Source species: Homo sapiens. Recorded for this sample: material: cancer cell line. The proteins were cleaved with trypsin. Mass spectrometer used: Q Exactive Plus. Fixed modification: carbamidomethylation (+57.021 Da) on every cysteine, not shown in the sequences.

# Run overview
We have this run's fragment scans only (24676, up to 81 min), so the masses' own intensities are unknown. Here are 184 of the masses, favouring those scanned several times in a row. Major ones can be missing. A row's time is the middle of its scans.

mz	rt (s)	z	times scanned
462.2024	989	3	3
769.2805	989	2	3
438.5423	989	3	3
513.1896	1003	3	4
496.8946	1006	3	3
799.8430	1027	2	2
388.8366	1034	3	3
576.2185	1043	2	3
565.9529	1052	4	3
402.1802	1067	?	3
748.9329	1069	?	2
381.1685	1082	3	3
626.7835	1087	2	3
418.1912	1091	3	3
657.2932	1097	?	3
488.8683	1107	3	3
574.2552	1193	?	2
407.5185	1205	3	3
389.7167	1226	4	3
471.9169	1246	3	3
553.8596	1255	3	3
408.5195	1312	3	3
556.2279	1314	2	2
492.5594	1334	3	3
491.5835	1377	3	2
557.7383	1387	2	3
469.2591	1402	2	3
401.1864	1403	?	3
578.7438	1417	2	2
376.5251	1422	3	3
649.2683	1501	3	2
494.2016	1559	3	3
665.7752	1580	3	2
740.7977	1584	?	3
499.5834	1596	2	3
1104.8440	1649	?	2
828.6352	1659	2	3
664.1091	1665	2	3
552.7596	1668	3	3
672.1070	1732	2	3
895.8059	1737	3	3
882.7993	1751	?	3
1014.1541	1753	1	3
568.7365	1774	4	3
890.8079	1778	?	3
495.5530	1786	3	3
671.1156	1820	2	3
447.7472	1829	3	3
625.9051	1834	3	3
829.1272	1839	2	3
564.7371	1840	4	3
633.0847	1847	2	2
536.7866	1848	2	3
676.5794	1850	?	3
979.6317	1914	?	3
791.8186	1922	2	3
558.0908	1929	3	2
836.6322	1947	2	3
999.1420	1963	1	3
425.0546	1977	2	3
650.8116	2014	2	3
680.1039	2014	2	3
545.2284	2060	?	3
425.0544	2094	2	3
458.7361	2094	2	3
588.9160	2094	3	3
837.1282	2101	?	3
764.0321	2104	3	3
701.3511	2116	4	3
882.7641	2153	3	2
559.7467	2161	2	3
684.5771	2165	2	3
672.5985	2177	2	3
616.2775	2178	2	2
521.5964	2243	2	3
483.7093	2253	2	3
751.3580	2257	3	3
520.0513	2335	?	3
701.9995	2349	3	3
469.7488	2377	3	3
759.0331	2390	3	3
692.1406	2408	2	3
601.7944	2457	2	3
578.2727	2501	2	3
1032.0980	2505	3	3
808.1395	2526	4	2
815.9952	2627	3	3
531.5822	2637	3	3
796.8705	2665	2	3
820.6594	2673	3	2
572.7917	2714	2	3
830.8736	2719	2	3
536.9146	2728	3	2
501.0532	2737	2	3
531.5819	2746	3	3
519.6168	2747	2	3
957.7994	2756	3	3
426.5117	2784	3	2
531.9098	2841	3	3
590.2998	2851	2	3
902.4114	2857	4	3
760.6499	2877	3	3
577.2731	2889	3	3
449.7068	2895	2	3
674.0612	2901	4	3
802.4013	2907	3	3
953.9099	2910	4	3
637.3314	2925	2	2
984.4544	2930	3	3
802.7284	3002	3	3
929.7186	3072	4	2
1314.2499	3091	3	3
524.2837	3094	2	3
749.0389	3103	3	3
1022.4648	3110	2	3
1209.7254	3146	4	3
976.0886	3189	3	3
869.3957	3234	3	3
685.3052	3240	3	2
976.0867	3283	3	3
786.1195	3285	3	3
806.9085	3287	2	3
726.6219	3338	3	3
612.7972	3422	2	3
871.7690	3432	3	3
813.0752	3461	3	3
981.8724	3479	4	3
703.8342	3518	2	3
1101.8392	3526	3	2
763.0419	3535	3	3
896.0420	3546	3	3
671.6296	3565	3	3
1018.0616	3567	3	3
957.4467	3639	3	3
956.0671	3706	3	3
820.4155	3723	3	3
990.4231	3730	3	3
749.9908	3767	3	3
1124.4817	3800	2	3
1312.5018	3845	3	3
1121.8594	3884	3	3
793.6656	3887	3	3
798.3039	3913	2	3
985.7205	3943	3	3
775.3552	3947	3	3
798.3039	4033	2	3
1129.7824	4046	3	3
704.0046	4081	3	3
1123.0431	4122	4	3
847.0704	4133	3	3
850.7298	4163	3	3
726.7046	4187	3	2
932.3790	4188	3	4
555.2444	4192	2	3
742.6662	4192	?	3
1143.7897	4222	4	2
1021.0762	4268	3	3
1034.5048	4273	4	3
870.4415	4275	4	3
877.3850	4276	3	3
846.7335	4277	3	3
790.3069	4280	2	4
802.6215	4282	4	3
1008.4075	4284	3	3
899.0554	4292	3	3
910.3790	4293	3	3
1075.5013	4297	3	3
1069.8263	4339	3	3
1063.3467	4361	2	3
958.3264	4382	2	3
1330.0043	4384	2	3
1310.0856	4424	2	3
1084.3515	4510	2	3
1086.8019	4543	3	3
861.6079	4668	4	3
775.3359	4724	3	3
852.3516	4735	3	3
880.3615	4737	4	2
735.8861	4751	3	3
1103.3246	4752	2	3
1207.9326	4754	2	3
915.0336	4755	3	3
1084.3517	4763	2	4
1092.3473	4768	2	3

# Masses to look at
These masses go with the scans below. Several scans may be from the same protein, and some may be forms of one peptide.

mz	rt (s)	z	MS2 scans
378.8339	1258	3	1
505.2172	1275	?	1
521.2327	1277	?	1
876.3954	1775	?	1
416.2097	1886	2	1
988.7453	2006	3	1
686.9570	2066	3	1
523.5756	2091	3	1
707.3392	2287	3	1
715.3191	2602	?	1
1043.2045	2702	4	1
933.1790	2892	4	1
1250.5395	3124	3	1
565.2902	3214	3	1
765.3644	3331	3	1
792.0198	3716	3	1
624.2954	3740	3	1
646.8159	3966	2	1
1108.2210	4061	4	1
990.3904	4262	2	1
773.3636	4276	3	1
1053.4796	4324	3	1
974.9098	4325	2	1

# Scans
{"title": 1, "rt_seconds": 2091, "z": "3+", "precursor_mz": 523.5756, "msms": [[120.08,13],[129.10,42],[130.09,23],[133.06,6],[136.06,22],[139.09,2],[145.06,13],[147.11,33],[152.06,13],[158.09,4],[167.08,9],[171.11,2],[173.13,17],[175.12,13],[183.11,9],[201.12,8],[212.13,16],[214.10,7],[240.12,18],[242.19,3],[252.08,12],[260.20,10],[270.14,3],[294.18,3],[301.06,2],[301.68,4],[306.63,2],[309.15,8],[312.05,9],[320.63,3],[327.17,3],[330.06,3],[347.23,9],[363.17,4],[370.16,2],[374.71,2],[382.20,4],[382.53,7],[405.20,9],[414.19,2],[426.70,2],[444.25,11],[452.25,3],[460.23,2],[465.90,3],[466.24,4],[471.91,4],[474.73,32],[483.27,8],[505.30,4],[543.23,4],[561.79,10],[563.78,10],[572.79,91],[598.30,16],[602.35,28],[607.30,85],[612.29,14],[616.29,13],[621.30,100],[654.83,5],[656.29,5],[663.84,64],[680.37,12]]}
Peptide call: GSLS[+79.9663]PCREPGTSLK (prob. 0.99)
From: Ankyrin repeat domain-containing protein 35 (ANKRD35, Q8N283)
What each peak is: 129.10 (y1-H2O); 130.09 (y1-NH3); 145.06 (b2); 147.11 (y1); 173.13 (internal SL-CO); 183.11 (internal SL-H2O); 201.12 (internal SL); 242.19 (y2-H2O); 260.20 (y2); 301.68 (y6²⁺); 327.17 (b4-H3PO4); 347.23 (y3); 414.19 (internal PCR); 444.25 (y8²⁺); 505.30 (y5); 543.23 (internal PCRE); 563.78 (y10-H2O²⁺); 572.79 (y10²⁺); 602.35 (y6); 607.30 (y11-H3PO4²⁺); 656.29 (y11²⁺); 663.84 (y12-H3PO4²⁺)

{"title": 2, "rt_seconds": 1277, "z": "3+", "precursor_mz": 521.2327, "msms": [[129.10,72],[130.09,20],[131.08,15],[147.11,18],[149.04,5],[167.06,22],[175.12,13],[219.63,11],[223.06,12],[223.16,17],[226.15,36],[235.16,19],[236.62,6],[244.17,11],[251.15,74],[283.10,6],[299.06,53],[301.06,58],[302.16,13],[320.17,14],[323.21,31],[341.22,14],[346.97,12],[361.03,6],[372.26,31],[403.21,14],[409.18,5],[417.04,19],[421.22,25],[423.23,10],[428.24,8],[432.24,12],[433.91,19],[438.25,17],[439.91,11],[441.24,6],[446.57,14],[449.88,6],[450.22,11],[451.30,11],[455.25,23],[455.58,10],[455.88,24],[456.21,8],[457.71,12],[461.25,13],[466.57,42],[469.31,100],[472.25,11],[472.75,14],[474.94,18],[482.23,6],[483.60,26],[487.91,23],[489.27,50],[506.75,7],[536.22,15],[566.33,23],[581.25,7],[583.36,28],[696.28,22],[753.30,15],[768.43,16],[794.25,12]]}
Peptide call: HLS[+79.9663]TCDGQNPPKK (prob. 0.60); else HLST[+79.9663]CDGQNPPKK (prob. 0.40)
From: NF-kappa-B-repressing factor (NKRF, O15226)
What each peak is (best match): 129.10 (y1-H2O); 130.09 (y1-NH3); 147.11 (y1); 223.16 (a2); 235.16 (y4²⁺); 251.15 (b2); 320.17 (b3-H3PO4); 323.21 (internal PPK); 372.26 (y3); 421.22 (b4-H3PO4); 451.30 (y4-H2O); 469.31 (y4); 566.33 (y5-NH3); 581.25 (b5-H3PO4); 583.36 (y5); 696.28 (b6-H3PO4); 753.30 (b7-H3PO4); 768.43 (y7); 794.25 (b6)

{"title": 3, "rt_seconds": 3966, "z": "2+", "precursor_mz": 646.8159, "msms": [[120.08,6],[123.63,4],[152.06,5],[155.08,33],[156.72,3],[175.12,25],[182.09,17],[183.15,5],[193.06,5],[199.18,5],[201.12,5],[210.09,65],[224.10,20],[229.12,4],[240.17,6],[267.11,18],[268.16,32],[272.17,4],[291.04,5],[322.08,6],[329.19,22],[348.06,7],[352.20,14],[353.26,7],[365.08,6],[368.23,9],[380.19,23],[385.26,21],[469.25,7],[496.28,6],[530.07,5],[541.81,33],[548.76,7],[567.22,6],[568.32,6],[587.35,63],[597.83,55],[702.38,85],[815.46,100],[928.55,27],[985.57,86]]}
Peptide call: no confident match

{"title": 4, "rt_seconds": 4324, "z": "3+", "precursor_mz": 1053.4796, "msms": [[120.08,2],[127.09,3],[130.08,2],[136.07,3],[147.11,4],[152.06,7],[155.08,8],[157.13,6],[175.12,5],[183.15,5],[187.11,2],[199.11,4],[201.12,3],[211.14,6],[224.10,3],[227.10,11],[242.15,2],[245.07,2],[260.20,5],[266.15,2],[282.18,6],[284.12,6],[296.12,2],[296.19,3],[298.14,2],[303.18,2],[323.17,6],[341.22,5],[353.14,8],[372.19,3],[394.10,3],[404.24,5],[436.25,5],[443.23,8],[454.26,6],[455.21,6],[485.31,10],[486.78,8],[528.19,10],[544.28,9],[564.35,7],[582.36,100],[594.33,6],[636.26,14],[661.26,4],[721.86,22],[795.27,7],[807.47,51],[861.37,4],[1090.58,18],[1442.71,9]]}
Peptide call: LSLTS[+79.9663]DPEEGDPLALGPES[+79.9663]PGEPQPPQLK (prob. 0.55); else LSLT[+79.9663]SDPEEGDPLALGPES[+79.9663]PGEPQPPQLK (prob. 0.25); else LS[+79.9663]LTSDPEEGDPLALGPES[+79.9663]PGEPQPPQLK (prob. 0.05)
From: FK506-binding protein 15 (FKBP15, Q5T1M5)
What each peak is (best match): 127.09 (internal GP-CO); 130.08 (y1-NH3); 147.11 (y1); 155.08 (internal GP); 183.15 (internal PL-CO); 199.11 (internal PE-CO); 201.12 (b2); 211.14 (internal PL); 227.10 (internal PE); 242.15 (internal QL); 260.20 (y2); 282.18 (internal PLA); 284.12 (internal GPE); 296.19 (b3-H2O); 323.17 (internal PQP); 394.10 (internal PES[+79.9663]); 404.24 (y7²⁺); 436.25 (internal PPQL); 485.31 (y4); 528.19 (internal PEEGD); 582.36 (y5); 721.86 (y14-H3PO4²⁺); 807.47 (y7); 1090.58 (y10); 1442.71 (y14-H3PO4)

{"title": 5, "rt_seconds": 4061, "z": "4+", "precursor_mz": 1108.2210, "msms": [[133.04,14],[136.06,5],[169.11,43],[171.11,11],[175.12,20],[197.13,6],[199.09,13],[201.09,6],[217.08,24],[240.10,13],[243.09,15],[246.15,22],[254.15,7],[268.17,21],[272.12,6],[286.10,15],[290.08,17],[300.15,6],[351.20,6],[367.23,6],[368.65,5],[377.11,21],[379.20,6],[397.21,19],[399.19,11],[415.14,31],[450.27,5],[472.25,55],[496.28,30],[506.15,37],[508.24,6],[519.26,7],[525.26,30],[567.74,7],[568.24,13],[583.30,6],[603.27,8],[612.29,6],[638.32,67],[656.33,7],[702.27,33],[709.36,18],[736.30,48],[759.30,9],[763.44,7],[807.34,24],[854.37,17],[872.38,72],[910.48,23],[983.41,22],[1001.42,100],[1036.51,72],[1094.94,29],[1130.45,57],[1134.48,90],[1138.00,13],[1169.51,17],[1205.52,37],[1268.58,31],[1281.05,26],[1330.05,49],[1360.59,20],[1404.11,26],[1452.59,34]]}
Peptide call: unassigned

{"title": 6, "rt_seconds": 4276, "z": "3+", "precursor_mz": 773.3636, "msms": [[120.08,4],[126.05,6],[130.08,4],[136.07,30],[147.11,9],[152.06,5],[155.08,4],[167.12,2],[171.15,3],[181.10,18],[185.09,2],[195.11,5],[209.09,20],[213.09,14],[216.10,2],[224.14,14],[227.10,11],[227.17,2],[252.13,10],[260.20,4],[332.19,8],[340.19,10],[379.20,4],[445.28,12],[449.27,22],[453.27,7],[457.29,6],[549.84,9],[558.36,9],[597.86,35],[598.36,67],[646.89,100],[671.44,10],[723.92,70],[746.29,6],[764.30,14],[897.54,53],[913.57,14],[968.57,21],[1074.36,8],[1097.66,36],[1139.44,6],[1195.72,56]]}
Peptide call: TNTFCGT[+79.9663]PDYIAPEILLGQK (prob. 0.60); else TNT[+79.9663]FCGTPDYIAPEILLGQK (prob. 0.30); else T[+79.9663]NTFCGTPDYIAPEILLGQK (prob. 0.10)
From: Protein kinase C theta type (PRKCQ, Q04759)
What each peak is (best match): 120.08 (immonium F); 130.08 (y1-NH3); 136.07 (immonium Y); 147.11 (y1); 216.10 (b2); 332.19 (y3); 340.19 (internal PEI); 445.28 (y4); 449.27 (y8²⁺); 453.27 (internal PEIL); 558.36 (y5); 671.44 (y6); 764.30 (b7-H3PO4); 897.54 (y8); 968.57 (y9); 1074.36 (b9); 1139.44 (b10-H3PO4)

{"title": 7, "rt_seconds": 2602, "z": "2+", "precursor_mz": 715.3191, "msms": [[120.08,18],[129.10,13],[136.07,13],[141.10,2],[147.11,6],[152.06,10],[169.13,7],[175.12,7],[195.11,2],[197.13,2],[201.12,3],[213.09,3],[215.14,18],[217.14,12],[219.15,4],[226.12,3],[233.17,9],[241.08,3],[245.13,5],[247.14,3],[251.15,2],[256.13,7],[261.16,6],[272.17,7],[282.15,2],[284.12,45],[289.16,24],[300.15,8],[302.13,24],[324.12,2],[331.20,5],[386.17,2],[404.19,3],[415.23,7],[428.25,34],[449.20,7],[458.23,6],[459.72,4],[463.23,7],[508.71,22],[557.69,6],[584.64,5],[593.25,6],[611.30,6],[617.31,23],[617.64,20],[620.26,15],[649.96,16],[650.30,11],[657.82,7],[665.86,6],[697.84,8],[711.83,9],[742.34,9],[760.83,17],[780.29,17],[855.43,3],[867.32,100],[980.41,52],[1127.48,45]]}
Peptide call: KS[+79.9663]Y[+79.9663]SLKLM[+15.9949]QR (prob. 0.45); else KSY[+79.9663]S[+79.9663]LKLM[+15.9949]QR (prob. 0.30); else KS[+79.9663]YS[+79.9663]LKLM[+15.9949]QR (prob. 0.10)
From: Isoform 4 of RNA-binding protein 25 (RBM25, P49756-4)
What each peak is (best match): 175.12 (y1); 867.32 (b6); 980.41 (b7); 1127.48 (b8)
Probably co-isolated: DSVFLSCSEDNR (2+, m/z 714.81): 289.16 (y2); 302.13 (b3); 404.19 (y3); 449.20 (b4); 780.29 (y6)

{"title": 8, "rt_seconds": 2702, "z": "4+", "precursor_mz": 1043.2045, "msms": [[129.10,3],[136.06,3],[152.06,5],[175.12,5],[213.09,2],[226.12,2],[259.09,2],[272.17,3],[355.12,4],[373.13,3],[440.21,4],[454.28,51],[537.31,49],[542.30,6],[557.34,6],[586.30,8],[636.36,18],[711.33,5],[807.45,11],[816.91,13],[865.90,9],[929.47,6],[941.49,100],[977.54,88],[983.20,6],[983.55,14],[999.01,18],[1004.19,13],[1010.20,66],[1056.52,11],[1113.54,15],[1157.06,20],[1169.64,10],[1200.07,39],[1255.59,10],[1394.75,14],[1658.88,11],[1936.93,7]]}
Peptide call: EENIKDSSGQEDETQS[+79.9663]SNDDPSQSVASQDAQEIIRPR (prob. 0.45); else EENIKDSS[+79.9663]GQEDETQSSNDDPSQSVASQDAQEIIRPR (prob. 0.15); else EENIKDS[+79.9663]SGQEDETQSSNDDPSQSVASQDAQEIIRPR (prob. 0.15); else EENIKDSSGQEDET[+79.9663]QSSNDDPSQSVASQDAQEIIRPR (prob. 0.10)
From: Mesoderm induction early response protein 1 (MIER1, Q8N108)
What each peak is (best match): 175.12 (y1); 259.09 (b2); 272.17 (y2); 355.12 (b3-H2O); 373.13 (b3); 711.33 (b6-H2O); 941.49 (y17²⁺); 999.01 (y18²⁺); 1056.52 (y19²⁺); 1113.54 (y20²⁺); 1157.06 (y21²⁺); 1255.59 (y23-H3PO4²⁺)

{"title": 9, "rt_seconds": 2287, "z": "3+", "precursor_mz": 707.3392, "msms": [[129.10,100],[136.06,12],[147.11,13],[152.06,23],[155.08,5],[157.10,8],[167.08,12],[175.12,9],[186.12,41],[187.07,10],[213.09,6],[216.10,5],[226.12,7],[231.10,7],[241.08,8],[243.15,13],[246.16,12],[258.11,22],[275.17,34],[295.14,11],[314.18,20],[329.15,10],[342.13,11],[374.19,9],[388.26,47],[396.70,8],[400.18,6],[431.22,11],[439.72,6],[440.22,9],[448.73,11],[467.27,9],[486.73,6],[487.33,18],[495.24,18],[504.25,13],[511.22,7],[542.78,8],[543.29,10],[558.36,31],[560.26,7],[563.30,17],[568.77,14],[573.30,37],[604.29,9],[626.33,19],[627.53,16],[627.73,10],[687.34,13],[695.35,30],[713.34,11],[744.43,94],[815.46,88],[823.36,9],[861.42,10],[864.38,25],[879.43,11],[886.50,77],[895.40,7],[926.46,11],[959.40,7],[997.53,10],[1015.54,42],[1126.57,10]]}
Peptide call: AGGKPSQS[+79.9663]PSQEAAGEAVLGAK (prob. 0.98)
From: Isoform IB of Tyrosine-protein kinase ABL1 (ABL1, P00519-2) (or a close relative)
What each peak is: 129.10 (y1-H2O); 147.11 (y1); 186.12 (internal GK); 187.07 (internal GE); 216.10 (internal SQ); 243.15 (internal GGK); 258.11 (internal QE); 275.17 (y3); 314.18 (b4); 329.15 (internal QEA); 388.26 (y4); 396.70 (b9-H3PO4²⁺); 400.18 (internal QEAA); 440.22 (b10-H3PO4²⁺); 487.33 (y5); 504.25 (b11-H3PO4²⁺); 558.36 (y6); 563.30 (y12-H2O²⁺); 568.77 (b12-H3PO4²⁺); 604.29 (b13-H3PO4²⁺); 626.33 (b7); 695.35 (b8-H3PO4); 744.43 (y8); 815.46 (y9); 879.43 (b10-H3PO4); 886.50 (y10); 895.40 (y18-NH3²⁺); 959.40 (b10-H2O); 997.53 (y11-H2O); 1015.54 (y11); 1126.57 (y12-NH3)

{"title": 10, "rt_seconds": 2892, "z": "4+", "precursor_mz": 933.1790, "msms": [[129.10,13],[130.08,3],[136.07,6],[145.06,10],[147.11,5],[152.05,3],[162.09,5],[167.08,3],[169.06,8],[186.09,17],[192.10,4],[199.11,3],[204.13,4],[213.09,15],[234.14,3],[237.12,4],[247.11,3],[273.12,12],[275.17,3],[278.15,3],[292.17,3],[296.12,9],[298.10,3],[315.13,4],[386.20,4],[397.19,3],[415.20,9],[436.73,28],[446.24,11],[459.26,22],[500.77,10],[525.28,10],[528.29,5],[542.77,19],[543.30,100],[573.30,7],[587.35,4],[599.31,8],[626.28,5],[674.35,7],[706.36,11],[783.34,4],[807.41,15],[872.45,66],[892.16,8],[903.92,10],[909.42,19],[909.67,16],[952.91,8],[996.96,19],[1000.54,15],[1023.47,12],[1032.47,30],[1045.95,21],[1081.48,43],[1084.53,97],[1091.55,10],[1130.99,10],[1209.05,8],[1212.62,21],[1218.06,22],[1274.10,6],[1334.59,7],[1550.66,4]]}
Peptide call: KYTLENKEEGSLS[+79.9663]DTEADAVSGQLPDPTTNPSAGK (prob. 0.30); else KYTLENKEEGS[+79.9663]LSDTEADAVSGQLPDPTTNPSAGK (prob. 0.30); else KYT[+79.9663]LENKEEGSLSDTEADAVSGQLPDPTTNPSAGK (prob. 0.25); else KYTLENKEEGSLSDT[+79.9663]EADAVSGQLPDPTTNPSAGK (prob. 0.05)
From: Leucine-rich repeat-containing protein 47 (LRRC47, Q8N1G4)
What each peak is (best match): 130.08 (y1-NH3); 136.07 (immonium Y); 145.06 (internal GS); 147.11 (y1); 186.09 (internal GQ); 199.11 (internal PT); 204.13 (y2); 213.09 (internal PD); 273.12 (internal SGQ); 275.17 (y3); 292.17 (b2); 386.20 (internal SGQL); 436.73 (y9²⁺); 459.26 (y5); 542.77 (y11²⁺); 573.30 (y6); 599.31 (y12²⁺); 626.28 (internal PDPTTN); 674.35 (y7); 783.34 (b21³⁺); 872.45 (y9); 903.92 (b16-H3PO4²⁺); 952.91 (b16²⁺); 996.96 (b18-H3PO4²⁺); 1045.95 (b18²⁺); 1084.53 (y11); 1130.99 (b20²⁺); 1218.06 (b23-H3PO4²⁺)

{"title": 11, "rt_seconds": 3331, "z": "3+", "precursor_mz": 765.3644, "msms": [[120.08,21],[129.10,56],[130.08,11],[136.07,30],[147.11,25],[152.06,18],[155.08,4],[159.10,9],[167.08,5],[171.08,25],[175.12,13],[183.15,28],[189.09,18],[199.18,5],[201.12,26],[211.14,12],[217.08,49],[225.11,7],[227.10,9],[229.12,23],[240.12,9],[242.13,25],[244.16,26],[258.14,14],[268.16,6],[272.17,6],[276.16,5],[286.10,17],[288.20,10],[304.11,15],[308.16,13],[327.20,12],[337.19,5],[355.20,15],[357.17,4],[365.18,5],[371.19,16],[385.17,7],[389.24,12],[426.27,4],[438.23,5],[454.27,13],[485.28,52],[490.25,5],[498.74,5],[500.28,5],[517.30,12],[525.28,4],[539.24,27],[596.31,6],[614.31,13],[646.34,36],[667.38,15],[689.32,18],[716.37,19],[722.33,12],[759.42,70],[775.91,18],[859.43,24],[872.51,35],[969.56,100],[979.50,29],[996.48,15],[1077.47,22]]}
Peptide call: TDSVKT[+79.9663]PESEGNPLLEQLEK (prob. 0.70); else TDSVKTPES[+79.9663]EGNPLLEQLEK (prob. 0.25)
From: Jun dimerization protein 2 (JDP2, Q8WYK2)
What each peak is (best match): 130.08 (y1-NH3); 147.11 (y1); 183.15 (internal PL-CO); 189.09 (a2); 211.14 (internal PL); 217.08 (b2); 227.10 (internal PE); 258.14 (y2-H2O); 276.16 (y2); 286.10 (b3-H2O); 304.11 (b3); 371.19 (internal LEQ); 385.17 (b4-H2O); 389.24 (y3); 485.28 (y8²⁺); 500.28 (y4-NH3); 517.30 (y4); 614.31 (b6-H3PO4); 646.34 (y5); 759.42 (y6); 872.51 (y7); 969.56 (y8)

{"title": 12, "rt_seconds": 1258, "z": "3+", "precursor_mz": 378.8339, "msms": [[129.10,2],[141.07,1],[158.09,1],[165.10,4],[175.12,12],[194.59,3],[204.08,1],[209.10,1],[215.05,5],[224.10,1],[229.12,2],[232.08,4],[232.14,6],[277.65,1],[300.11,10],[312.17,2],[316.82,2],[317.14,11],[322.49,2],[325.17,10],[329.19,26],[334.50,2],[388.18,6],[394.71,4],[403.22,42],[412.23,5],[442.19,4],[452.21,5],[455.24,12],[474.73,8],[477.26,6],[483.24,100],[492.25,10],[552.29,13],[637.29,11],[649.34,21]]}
Peptide call: ACRPPGS[+79.9663]PGR (prob. 0.99)
From: Protein phosphatase 1 regulatory subunit 3D (PPP1R3D, O95685)
What each peak is: 158.09 (y1-NH3); 165.10 (y3²⁺); 175.12 (y1); 194.59 (b3²⁺); 204.08 (a2); 232.08 (b2); 232.14 (y2); 317.14 (internal CR); 325.17 (y7-H3PO4²⁺); 329.19 (y3); 388.18 (b3); 403.22 (y8-H3PO4²⁺); 452.21 (y8²⁺); 455.24 (y5-H3PO4); 483.24 (y9-H3PO4²⁺); 552.29 (y6-H3PO4); 649.34 (y7-H3PO4)

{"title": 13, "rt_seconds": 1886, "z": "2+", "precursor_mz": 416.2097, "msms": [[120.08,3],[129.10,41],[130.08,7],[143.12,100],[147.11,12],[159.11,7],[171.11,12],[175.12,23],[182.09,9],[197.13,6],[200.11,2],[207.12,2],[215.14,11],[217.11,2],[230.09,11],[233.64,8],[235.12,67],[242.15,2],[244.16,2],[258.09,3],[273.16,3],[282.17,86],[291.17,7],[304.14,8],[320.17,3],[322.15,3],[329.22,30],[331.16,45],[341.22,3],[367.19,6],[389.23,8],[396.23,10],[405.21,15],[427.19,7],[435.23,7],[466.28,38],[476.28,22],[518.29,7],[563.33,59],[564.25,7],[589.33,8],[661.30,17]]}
Peptide call: GLPHS[+79.9663]IK (prob. 0.98)
From: RNA-binding protein 39 (RBM39, Q14498)
What each peak is: 129.10 (y1-H2O); 143.12 (a2); 147.11 (y1); 171.11 (b2); 207.12 (internal PH-CO); 233.64 (y4-H3PO4²⁺); 235.12 (internal PH); 282.17 (y5-H3PO4²⁺); 322.15 (y5-H2O²⁺); 329.22 (y3-H3PO4); 331.16 (y5²⁺); 427.19 (y3); 466.28 (y4-H3PO4); 563.33 (y5-H3PO4); 564.25 (y4); 661.30 (y5)

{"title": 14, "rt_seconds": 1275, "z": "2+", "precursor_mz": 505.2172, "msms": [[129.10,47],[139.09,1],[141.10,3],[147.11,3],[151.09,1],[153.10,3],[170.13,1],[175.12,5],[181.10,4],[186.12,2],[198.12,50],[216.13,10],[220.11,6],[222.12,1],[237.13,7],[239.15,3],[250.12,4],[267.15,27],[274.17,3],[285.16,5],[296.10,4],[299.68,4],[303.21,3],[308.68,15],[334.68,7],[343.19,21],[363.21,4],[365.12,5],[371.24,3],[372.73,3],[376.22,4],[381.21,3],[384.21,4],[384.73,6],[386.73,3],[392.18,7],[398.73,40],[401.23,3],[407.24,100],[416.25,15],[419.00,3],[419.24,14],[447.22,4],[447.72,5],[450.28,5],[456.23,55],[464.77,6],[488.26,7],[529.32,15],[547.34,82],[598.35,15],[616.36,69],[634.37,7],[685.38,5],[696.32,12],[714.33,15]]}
Peptide call: S[+79.9663]KS[+79.9663]PFRK (prob. 0.99)
From: RNA-binding protein 39 (RBM39, Q14498)
What each peak is: 129.10 (y1-H2O); 147.11 (y1); 198.12 (b2-H3PO4); 274.17 (y4²⁺); 296.10 (b2); 303.21 (y2); 308.68 (y5-H3PO4²⁺); 365.12 (b3-H3PO4); 372.73 (y6-H3PO4²⁺); 401.23 (internal PFR); 450.28 (y3); 456.23 (parent-H3PO4²⁺); 529.32 (y4-H2O); 547.34 (y4); 616.36 (y5-H3PO4); 696.32 (y5-H2O); 714.33 (y5)

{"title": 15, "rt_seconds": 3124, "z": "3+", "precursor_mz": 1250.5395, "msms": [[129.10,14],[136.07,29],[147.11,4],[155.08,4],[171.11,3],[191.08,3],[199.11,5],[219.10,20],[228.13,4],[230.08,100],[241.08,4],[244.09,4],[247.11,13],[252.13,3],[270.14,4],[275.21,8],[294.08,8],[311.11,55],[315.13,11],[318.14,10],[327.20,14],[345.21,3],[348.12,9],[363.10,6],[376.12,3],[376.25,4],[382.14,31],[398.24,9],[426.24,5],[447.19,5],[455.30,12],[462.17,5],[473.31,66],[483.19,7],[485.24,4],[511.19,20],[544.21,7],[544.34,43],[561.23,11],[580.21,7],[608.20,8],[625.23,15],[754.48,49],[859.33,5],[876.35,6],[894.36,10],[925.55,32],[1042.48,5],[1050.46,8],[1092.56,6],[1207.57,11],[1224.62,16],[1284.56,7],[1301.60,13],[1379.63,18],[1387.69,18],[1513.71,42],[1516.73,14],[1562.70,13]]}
Peptide call: YM[+15.9949]AENPTAGVVQEEEEDNLEYDS[+79.9663]DGNPIAPTKK (prob. 0.99)
From: ATP-dependent RNA helicase DDX42 (DDX42, Q86XP3)
What each peak is: 129.10 (y1-H2O); 136.07 (immonium Y); 147.11 (y1); 171.11 (internal PT-CO); 199.11 (internal PT); 228.13 (internal VQ); 244.09 (internal EN); 247.11 (b2-CH4SO); 252.13 (internal PTA-H2O); 270.14 (internal PTA); 275.21 (y2); 311.11 (b2); 315.13 (internal AEN); 318.14 (b3-CH4SO); 327.20 (internal VVQ); 348.12 (internal M[+15.9949]AE); 376.25 (y3); 382.14 (b3); 398.24 (internal APTK); 426.24 (internal PTAGV); 447.19 (b4-CH4SO); 455.30 (y4-H2O); 462.17 (internal M[+15.9949]AEN); 473.31 (y4); 483.19 (a4); 511.19 (b4); 544.34 (y5); 561.23 (b5-CH4SO); 608.20 (b5-NH3); 625.23 (b5); 754.48 (y7); 876.35 (b8-H2O); 894.36 (b8); 925.55 (y9); 1050.46 (b10); 1207.57 (y11); 1224.62 (y12-H3PO4); 1301.60 (y23-H3PO4²⁺); 1379.63 (y25-H3PO4²⁺); 1387.69 (y13-H3PO4); 1516.73 (y14-H3PO4)

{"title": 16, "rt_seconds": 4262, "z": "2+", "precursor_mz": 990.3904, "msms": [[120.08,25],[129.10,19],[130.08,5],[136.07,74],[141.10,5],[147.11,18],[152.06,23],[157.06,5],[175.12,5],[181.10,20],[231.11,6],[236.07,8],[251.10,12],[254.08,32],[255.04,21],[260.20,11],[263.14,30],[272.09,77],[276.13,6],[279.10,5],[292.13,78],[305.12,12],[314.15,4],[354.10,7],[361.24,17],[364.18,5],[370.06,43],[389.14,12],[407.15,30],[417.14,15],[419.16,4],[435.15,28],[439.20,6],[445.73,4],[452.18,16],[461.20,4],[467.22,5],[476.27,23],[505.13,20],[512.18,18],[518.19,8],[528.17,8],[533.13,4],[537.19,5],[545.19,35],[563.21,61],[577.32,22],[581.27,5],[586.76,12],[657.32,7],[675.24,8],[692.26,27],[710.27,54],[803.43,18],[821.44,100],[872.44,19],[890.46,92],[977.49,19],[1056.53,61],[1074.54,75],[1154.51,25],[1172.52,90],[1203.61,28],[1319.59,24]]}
Peptide call: SS[+79.9663]DYQFPSS[+79.9663]PFTDTLK (prob. 0.65); else S[+79.9663]SDYQFPSS[+79.9663]PFTDTLK (prob. 0.30)
From: Protein TASOR (TASOR, Q9UK61)
What each peak is (best match): 120.08 (immonium F); 129.10 (y1-H2O); 130.08 (y1-NH3); 136.07 (immonium Y); 147.11 (y1); 157.06 (b2-H3PO4); 251.10 (internal DY-CO); 255.04 (b2); 260.20 (y2); 272.09 (b3-H3PO4); 276.13 (internal QF); 279.10 (internal DY); 292.13 (internal YQ); 361.24 (y3); 370.06 (b3); 407.15 (internal DYQ); 435.15 (b4-H3PO4); 439.20 (internal YQF); 445.73 (y8-H3PO4²⁺); 461.20 (internal PFTD); 476.27 (y4); 505.13 (a4); 533.13 (b4); 563.21 (b5-H3PO4); 577.32 (y5); 586.76 (y10²⁺); 710.27 (b6-H3PO4); 803.43 (y7-H2O); 821.44 (y7); 890.46 (y8-H3PO4); 977.49 (y9-H3PO4); 1074.54 (y10-H3PO4); 1154.51 (y10-H2O); 1172.52 (y10); 1319.59 (y11)

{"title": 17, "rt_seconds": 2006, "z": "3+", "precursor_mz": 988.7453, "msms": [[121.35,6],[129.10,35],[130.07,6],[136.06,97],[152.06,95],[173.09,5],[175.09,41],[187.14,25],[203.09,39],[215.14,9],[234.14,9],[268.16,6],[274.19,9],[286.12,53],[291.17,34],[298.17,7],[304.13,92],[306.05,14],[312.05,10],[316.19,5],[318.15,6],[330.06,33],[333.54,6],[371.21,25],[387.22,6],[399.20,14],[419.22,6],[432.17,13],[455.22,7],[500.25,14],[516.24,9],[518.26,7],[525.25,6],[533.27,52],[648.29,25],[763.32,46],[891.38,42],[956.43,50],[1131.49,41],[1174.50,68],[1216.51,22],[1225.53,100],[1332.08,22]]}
Peptide call: MATLTSGGEKPNKDLES[+79.9663]CSDDDNQGSK (prob. 0.75); else MATLTSGGEKPNKDLESCS[+79.9663]DDDNQGSK (prob. 0.15)
From: G patch domain-containing protein 4 (GPATCH4, Q5T3I0)
What each peak is (best match): 129.10 (y1-H2O); 173.09 (internal AT); 175.09 (a2); 187.14 (internal TL-CO); 203.09 (b2); 215.14 (internal TL); 234.14 (y2); 286.12 (b3-H2O); 291.17 (y3); 298.17 (internal TLT-H2O); 304.13 (b3); 316.19 (internal TLT); 387.22 (internal ATLT); 399.20 (b4-H2O); 419.22 (y4); 455.22 (internal PNKD); 500.25 (b5-H2O); 516.24 (y5-NH3); 518.26 (b5); 533.27 (y5); 648.29 (y6); 763.32 (y7); 1131.49 (y21-H3PO4²⁺)

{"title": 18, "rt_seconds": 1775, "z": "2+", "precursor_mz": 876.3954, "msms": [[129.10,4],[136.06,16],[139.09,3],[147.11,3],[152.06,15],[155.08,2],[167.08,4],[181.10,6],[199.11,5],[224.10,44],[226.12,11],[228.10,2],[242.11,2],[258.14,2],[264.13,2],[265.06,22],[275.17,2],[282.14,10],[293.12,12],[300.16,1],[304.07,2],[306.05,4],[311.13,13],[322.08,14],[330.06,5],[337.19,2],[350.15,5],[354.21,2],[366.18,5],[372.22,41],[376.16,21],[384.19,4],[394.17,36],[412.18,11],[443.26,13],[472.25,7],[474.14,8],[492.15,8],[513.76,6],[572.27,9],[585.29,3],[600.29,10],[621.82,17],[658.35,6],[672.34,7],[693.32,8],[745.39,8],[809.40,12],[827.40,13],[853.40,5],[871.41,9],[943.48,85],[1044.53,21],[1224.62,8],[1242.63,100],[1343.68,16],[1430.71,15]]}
Peptide call: S[+79.9663]PGSTPTTPTSSQAPQK (prob. 0.99)
From: Nuclear pore complex protein Nup214 (NUP214, P35658)
What each peak is: 129.10 (y1-H2O); 147.11 (y1); 155.08 (internal PG); 167.08 (b2-H3PO4); 181.10 (internal TP-H2O); 199.11 (internal TP); 224.10 (b3-H3PO4); 226.12 (internal PQ); 242.11 (internal PGS); 258.14 (y2-NH3); 265.06 (b2); 275.17 (y2); 282.14 (internal TPT-H2O); 300.16 (internal TPT); 304.07 (b3-H2O); 311.13 (b4-H3PO4); 322.08 (b3); 354.21 (y3-H2O); 372.22 (y3); 384.19 (internal SQAP); 412.18 (b5-H3PO4); 443.26 (y4); 472.25 (y9²⁺); 492.15 (b5-H2O); 513.76 (y10-H2O²⁺); 572.27 (internal PTSSQA); 585.29 (internal PTTPTS); 621.82 (y12²⁺); 658.35 (y6); 672.34 (y13²⁺); 745.39 (y7); 827.40 (parent-H3PO4²⁺); 943.48 (y9); 1044.53 (y10); 1224.62 (y12-H2O); 1242.63 (y12); 1343.68 (y13); 1430.71 (y14)

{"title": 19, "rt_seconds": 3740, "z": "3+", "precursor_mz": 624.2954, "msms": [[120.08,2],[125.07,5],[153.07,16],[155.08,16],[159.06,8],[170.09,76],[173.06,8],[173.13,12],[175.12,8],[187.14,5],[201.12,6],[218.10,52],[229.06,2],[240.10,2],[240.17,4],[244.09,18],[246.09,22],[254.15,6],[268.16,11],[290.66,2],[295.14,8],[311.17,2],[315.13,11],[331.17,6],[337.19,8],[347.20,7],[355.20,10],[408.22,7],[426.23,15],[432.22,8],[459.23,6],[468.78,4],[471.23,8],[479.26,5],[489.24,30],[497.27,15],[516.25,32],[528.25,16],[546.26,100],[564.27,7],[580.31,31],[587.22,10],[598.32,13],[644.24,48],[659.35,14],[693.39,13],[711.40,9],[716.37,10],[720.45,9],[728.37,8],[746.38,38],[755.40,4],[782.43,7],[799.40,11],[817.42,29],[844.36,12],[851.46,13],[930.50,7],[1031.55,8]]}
Peptide call: no reliable match

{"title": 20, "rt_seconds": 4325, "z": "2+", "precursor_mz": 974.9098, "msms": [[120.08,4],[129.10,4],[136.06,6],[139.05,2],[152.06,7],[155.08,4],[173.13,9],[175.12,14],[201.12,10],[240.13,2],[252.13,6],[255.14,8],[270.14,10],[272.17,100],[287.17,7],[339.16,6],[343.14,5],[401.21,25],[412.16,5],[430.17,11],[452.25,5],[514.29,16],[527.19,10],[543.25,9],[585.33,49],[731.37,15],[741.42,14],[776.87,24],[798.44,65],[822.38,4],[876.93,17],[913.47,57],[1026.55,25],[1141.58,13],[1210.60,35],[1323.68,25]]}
Peptide call: SLS[+79.9663]CLS[+79.9663]DLDGGVALEPR (prob. 0.95)
From: Protein phosphatase 1 regulatory subunit 3D (PPP1R3D, O95685)
What each peak is: 173.13 (a2); 175.12 (y1); 201.12 (b2); 255.14 (y2-NH3); 270.14 (b3-H3PO4); 272.17 (y2); 401.21 (y3); 430.17 (b4-H3PO4); 514.29 (y4); 543.25 (b5-H3PO4); 585.33 (y5); 741.42 (y7); 798.44 (y8); 913.47 (y9); 1026.55 (y10); 1141.58 (y11); 1210.60 (y12-H3PO4); 1323.68 (y13-H3PO4)

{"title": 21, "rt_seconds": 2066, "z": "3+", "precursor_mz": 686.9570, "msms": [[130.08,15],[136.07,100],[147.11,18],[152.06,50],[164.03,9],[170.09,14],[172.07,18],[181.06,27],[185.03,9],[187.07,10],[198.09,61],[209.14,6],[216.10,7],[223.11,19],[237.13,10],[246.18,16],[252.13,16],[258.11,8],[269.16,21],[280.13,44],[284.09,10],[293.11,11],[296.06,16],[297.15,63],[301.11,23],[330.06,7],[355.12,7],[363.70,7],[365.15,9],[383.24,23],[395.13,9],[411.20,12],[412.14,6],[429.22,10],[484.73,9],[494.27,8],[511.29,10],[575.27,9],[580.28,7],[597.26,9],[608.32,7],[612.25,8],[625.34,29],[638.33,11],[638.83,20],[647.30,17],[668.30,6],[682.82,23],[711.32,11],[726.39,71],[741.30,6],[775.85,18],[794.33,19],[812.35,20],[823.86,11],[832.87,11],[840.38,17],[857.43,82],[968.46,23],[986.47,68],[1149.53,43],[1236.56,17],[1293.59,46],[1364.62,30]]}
Peptide call: S[+79.9663]QVNGEAGSYEMTNQHVK (prob. 0.99)
From: CTD small phosphatase-like protein 2 (CTDSPL2, Q05D32)
What each peak is: 130.08 (y1-NH3); 147.11 (y1); 172.07 (internal NG); 187.07 (internal GE); 198.09 (b2-H3PO4); 209.14 (internal HV-CO); 216.10 (internal TN); 237.13 (internal HV); 246.18 (y2); 258.11 (internal GEA); 293.11 (internal YE); 296.06 (b2); 297.15 (b3-H3PO4); 301.11 (internal NGE); 363.70 (y6²⁺); 383.24 (y3); 395.13 (b3); 411.20 (b4-H3PO4); 429.22 (y7²⁺); 484.73 (y8-H2O²⁺); 494.27 (y4-NH3); 511.29 (y4); 575.27 (y9²⁺); 597.26 (b6-H3PO4); 608.32 (y5-NH3); 625.34 (y5); 647.30 (y11²⁺); 668.30 (b7-H3PO4); 682.82 (y12²⁺); 726.39 (y6); 775.85 (y14²⁺); 812.35 (b9-H3PO4); 823.86 (y15-H2O²⁺); 832.87 (y15²⁺); 857.43 (y7); 968.46 (y8-H2O); 986.47 (y8); 1149.53 (y9); 1236.56 (y10); 1293.59 (y11); 1364.62 (y12)

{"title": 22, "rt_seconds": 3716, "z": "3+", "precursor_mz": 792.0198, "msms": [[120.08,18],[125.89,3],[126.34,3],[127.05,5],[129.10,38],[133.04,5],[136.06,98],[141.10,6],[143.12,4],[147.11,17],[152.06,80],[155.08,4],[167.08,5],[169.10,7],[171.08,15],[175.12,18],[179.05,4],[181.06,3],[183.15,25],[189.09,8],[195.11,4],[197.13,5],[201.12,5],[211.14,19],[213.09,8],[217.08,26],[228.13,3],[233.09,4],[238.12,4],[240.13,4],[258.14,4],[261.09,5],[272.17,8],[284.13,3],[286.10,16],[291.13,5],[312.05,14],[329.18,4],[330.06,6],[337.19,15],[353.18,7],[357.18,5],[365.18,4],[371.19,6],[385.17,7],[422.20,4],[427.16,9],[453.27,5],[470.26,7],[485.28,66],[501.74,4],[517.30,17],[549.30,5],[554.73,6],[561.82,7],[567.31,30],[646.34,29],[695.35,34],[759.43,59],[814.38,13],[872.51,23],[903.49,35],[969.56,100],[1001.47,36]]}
Peptide call: TDSVKT[+79.9663]PES[+79.9663]EGNPLLEQLEK (prob. 0.40); else TDS[+79.9663]VKTPES[+79.9663]EGNPLLEQLEK (prob. 0.30); else TDS[+79.9663]VKT[+79.9663]PESEGNPLLEQLEK (prob. 0.20)
From: Jun dimerization protein 2 (JDP2, Q8WYK2)
What each peak is (best match): 129.10 (y1-H2O); 147.11 (y1); 189.09 (a2); 217.08 (b2); 258.14 (y2-H2O); 286.10 (b3-H2O); 353.18 (internal LEQ-H2O); 371.19 (internal LEQ); 385.17 (b4-H2O); 453.27 (internal PLLE); 485.28 (y8²⁺); 517.30 (y4); 646.34 (y5); 759.43 (y6); 872.51 (y7); 969.56 (y8)

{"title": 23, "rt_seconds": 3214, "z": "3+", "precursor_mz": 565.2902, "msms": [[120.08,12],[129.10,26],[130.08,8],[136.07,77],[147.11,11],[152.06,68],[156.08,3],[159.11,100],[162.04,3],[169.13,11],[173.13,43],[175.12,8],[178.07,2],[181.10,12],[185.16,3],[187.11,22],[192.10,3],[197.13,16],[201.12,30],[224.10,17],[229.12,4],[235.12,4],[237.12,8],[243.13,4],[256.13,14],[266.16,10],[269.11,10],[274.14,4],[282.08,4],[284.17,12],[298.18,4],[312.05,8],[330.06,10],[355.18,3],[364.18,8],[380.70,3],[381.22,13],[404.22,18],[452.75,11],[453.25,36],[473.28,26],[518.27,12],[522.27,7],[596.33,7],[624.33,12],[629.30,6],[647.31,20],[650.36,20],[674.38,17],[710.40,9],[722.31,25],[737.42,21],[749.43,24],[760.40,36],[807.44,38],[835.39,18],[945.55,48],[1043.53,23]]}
Peptide call: KVS[+79.9663]PTEIVLESFHK (prob. 0.85); else KVSPT[+79.9663]EIVLESFHK (prob. 0.10)
From: Protein NPAT (NPAT, Q14207)
What each peak is (best match): 120.08 (immonium F); 129.10 (y1-H2O); 130.08 (y1-NH3); 147.11 (y1); 266.16 (y2-H2O); 284.17 (y2); 380.70 (y6²⁺); 518.27 (y4); 624.33 (b6-H3PO4); 629.30 (y5-H2O); 647.31 (y5); 722.31 (b6); 737.42 (b7-H3PO4); 760.40 (y6); 835.39 (b7)

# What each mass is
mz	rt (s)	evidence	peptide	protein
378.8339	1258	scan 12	ACRPPGS[+79.9663]PGR	PPP1R3D
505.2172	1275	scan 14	S[+79.9663]KS[+79.9663]PFRK	RBM39
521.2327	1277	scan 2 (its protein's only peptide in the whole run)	HLS[+79.9663]TCDGQNPPKK (site uncertain)	NKRF (rests on one peptide)
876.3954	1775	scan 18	S[+79.9663]PGSTPTTPTSSQAPQK	NUP214
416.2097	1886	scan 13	GLPHS[+79.9663]IK	RBM39
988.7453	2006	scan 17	MATLTSGGEKPNKDLES[+79.9663]CSDDDNQGSK (site uncertain)	GPATCH4
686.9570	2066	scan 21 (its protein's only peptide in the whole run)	S[+79.9663]QVNGEAGSYEMTNQHVK	CTDSPL2 (rests on one peptide)
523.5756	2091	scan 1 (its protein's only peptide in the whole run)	GSLS[+79.9663]PCREPGTSLK	ANKRD35 (rests on one peptide)
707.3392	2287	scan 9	AGGKPSQS[+79.9663]PSQEAAGEAVLGAK	ABL1 (or a close relative)
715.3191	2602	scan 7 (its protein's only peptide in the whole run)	KS[+79.9663]Y[+79.9663]SLKLM[+15.9949]QR (site uncertain)	RBM25 (rests on one peptide)
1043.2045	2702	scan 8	EENIKDSSGQEDETQS[+79.9663]SNDDPSQSVASQDAQEIIRPR (site uncertain)	MIER1
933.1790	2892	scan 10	KYTLENKEEGSLS[+79.9663]DTEADAVSGQLPDPTTNPSAGK (site uncertain)	LRRC47
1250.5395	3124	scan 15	YM[+15.9949]AENPTAGVVQEEEEDNLEYDS[+79.9663]DGNPIAPTKK	DDX42
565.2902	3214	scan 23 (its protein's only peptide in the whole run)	KVS[+79.9663]PTEIVLESFHK (site uncertain)	NPAT (rests on one peptide)
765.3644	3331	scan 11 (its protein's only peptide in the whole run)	TDSVKT[+79.9663]PESEGNPLLEQLEK (site uncertain)	JDP2 (rests on one peptide)
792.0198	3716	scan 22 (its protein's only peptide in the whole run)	TDSVKT[+79.9663]PES[+79.9663]EGNPLLEQLEK (site uncertain)	JDP2 (rests on one peptide)
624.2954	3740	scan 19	unassigned	-
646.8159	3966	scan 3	unassigned	-
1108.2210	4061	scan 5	unassigned	-
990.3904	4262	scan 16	SS[+79.9663]DYQFPSS[+79.9663]PFTDTLK (site uncertain)	TASOR
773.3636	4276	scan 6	TNTFCGT[+79.9663]PDYIAPEILLGQK (site uncertain)	PRKCQ
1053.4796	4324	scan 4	LSLTS[+79.9663]DPEEGDPLALGPES[+79.9663]PGEPQPPQLK (site uncertain)	FKBP15
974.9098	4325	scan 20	SLS[+79.9663]CLS[+79.9663]DLDGGVALEPR	PPP1R3D

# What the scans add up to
- Scans 12 and 20: 2 peptides of Protein phosphatase 1 regulatory subunit 3D (PPP1R3D, O95685). These scans cover residues 23-49 of its 299 residues.
- Scans 13 and 14: 2 peptides of RNA-binding protein 39 (RBM39, Q14498). These scans cover residues 113-119 and 127-133 of its 530 residues.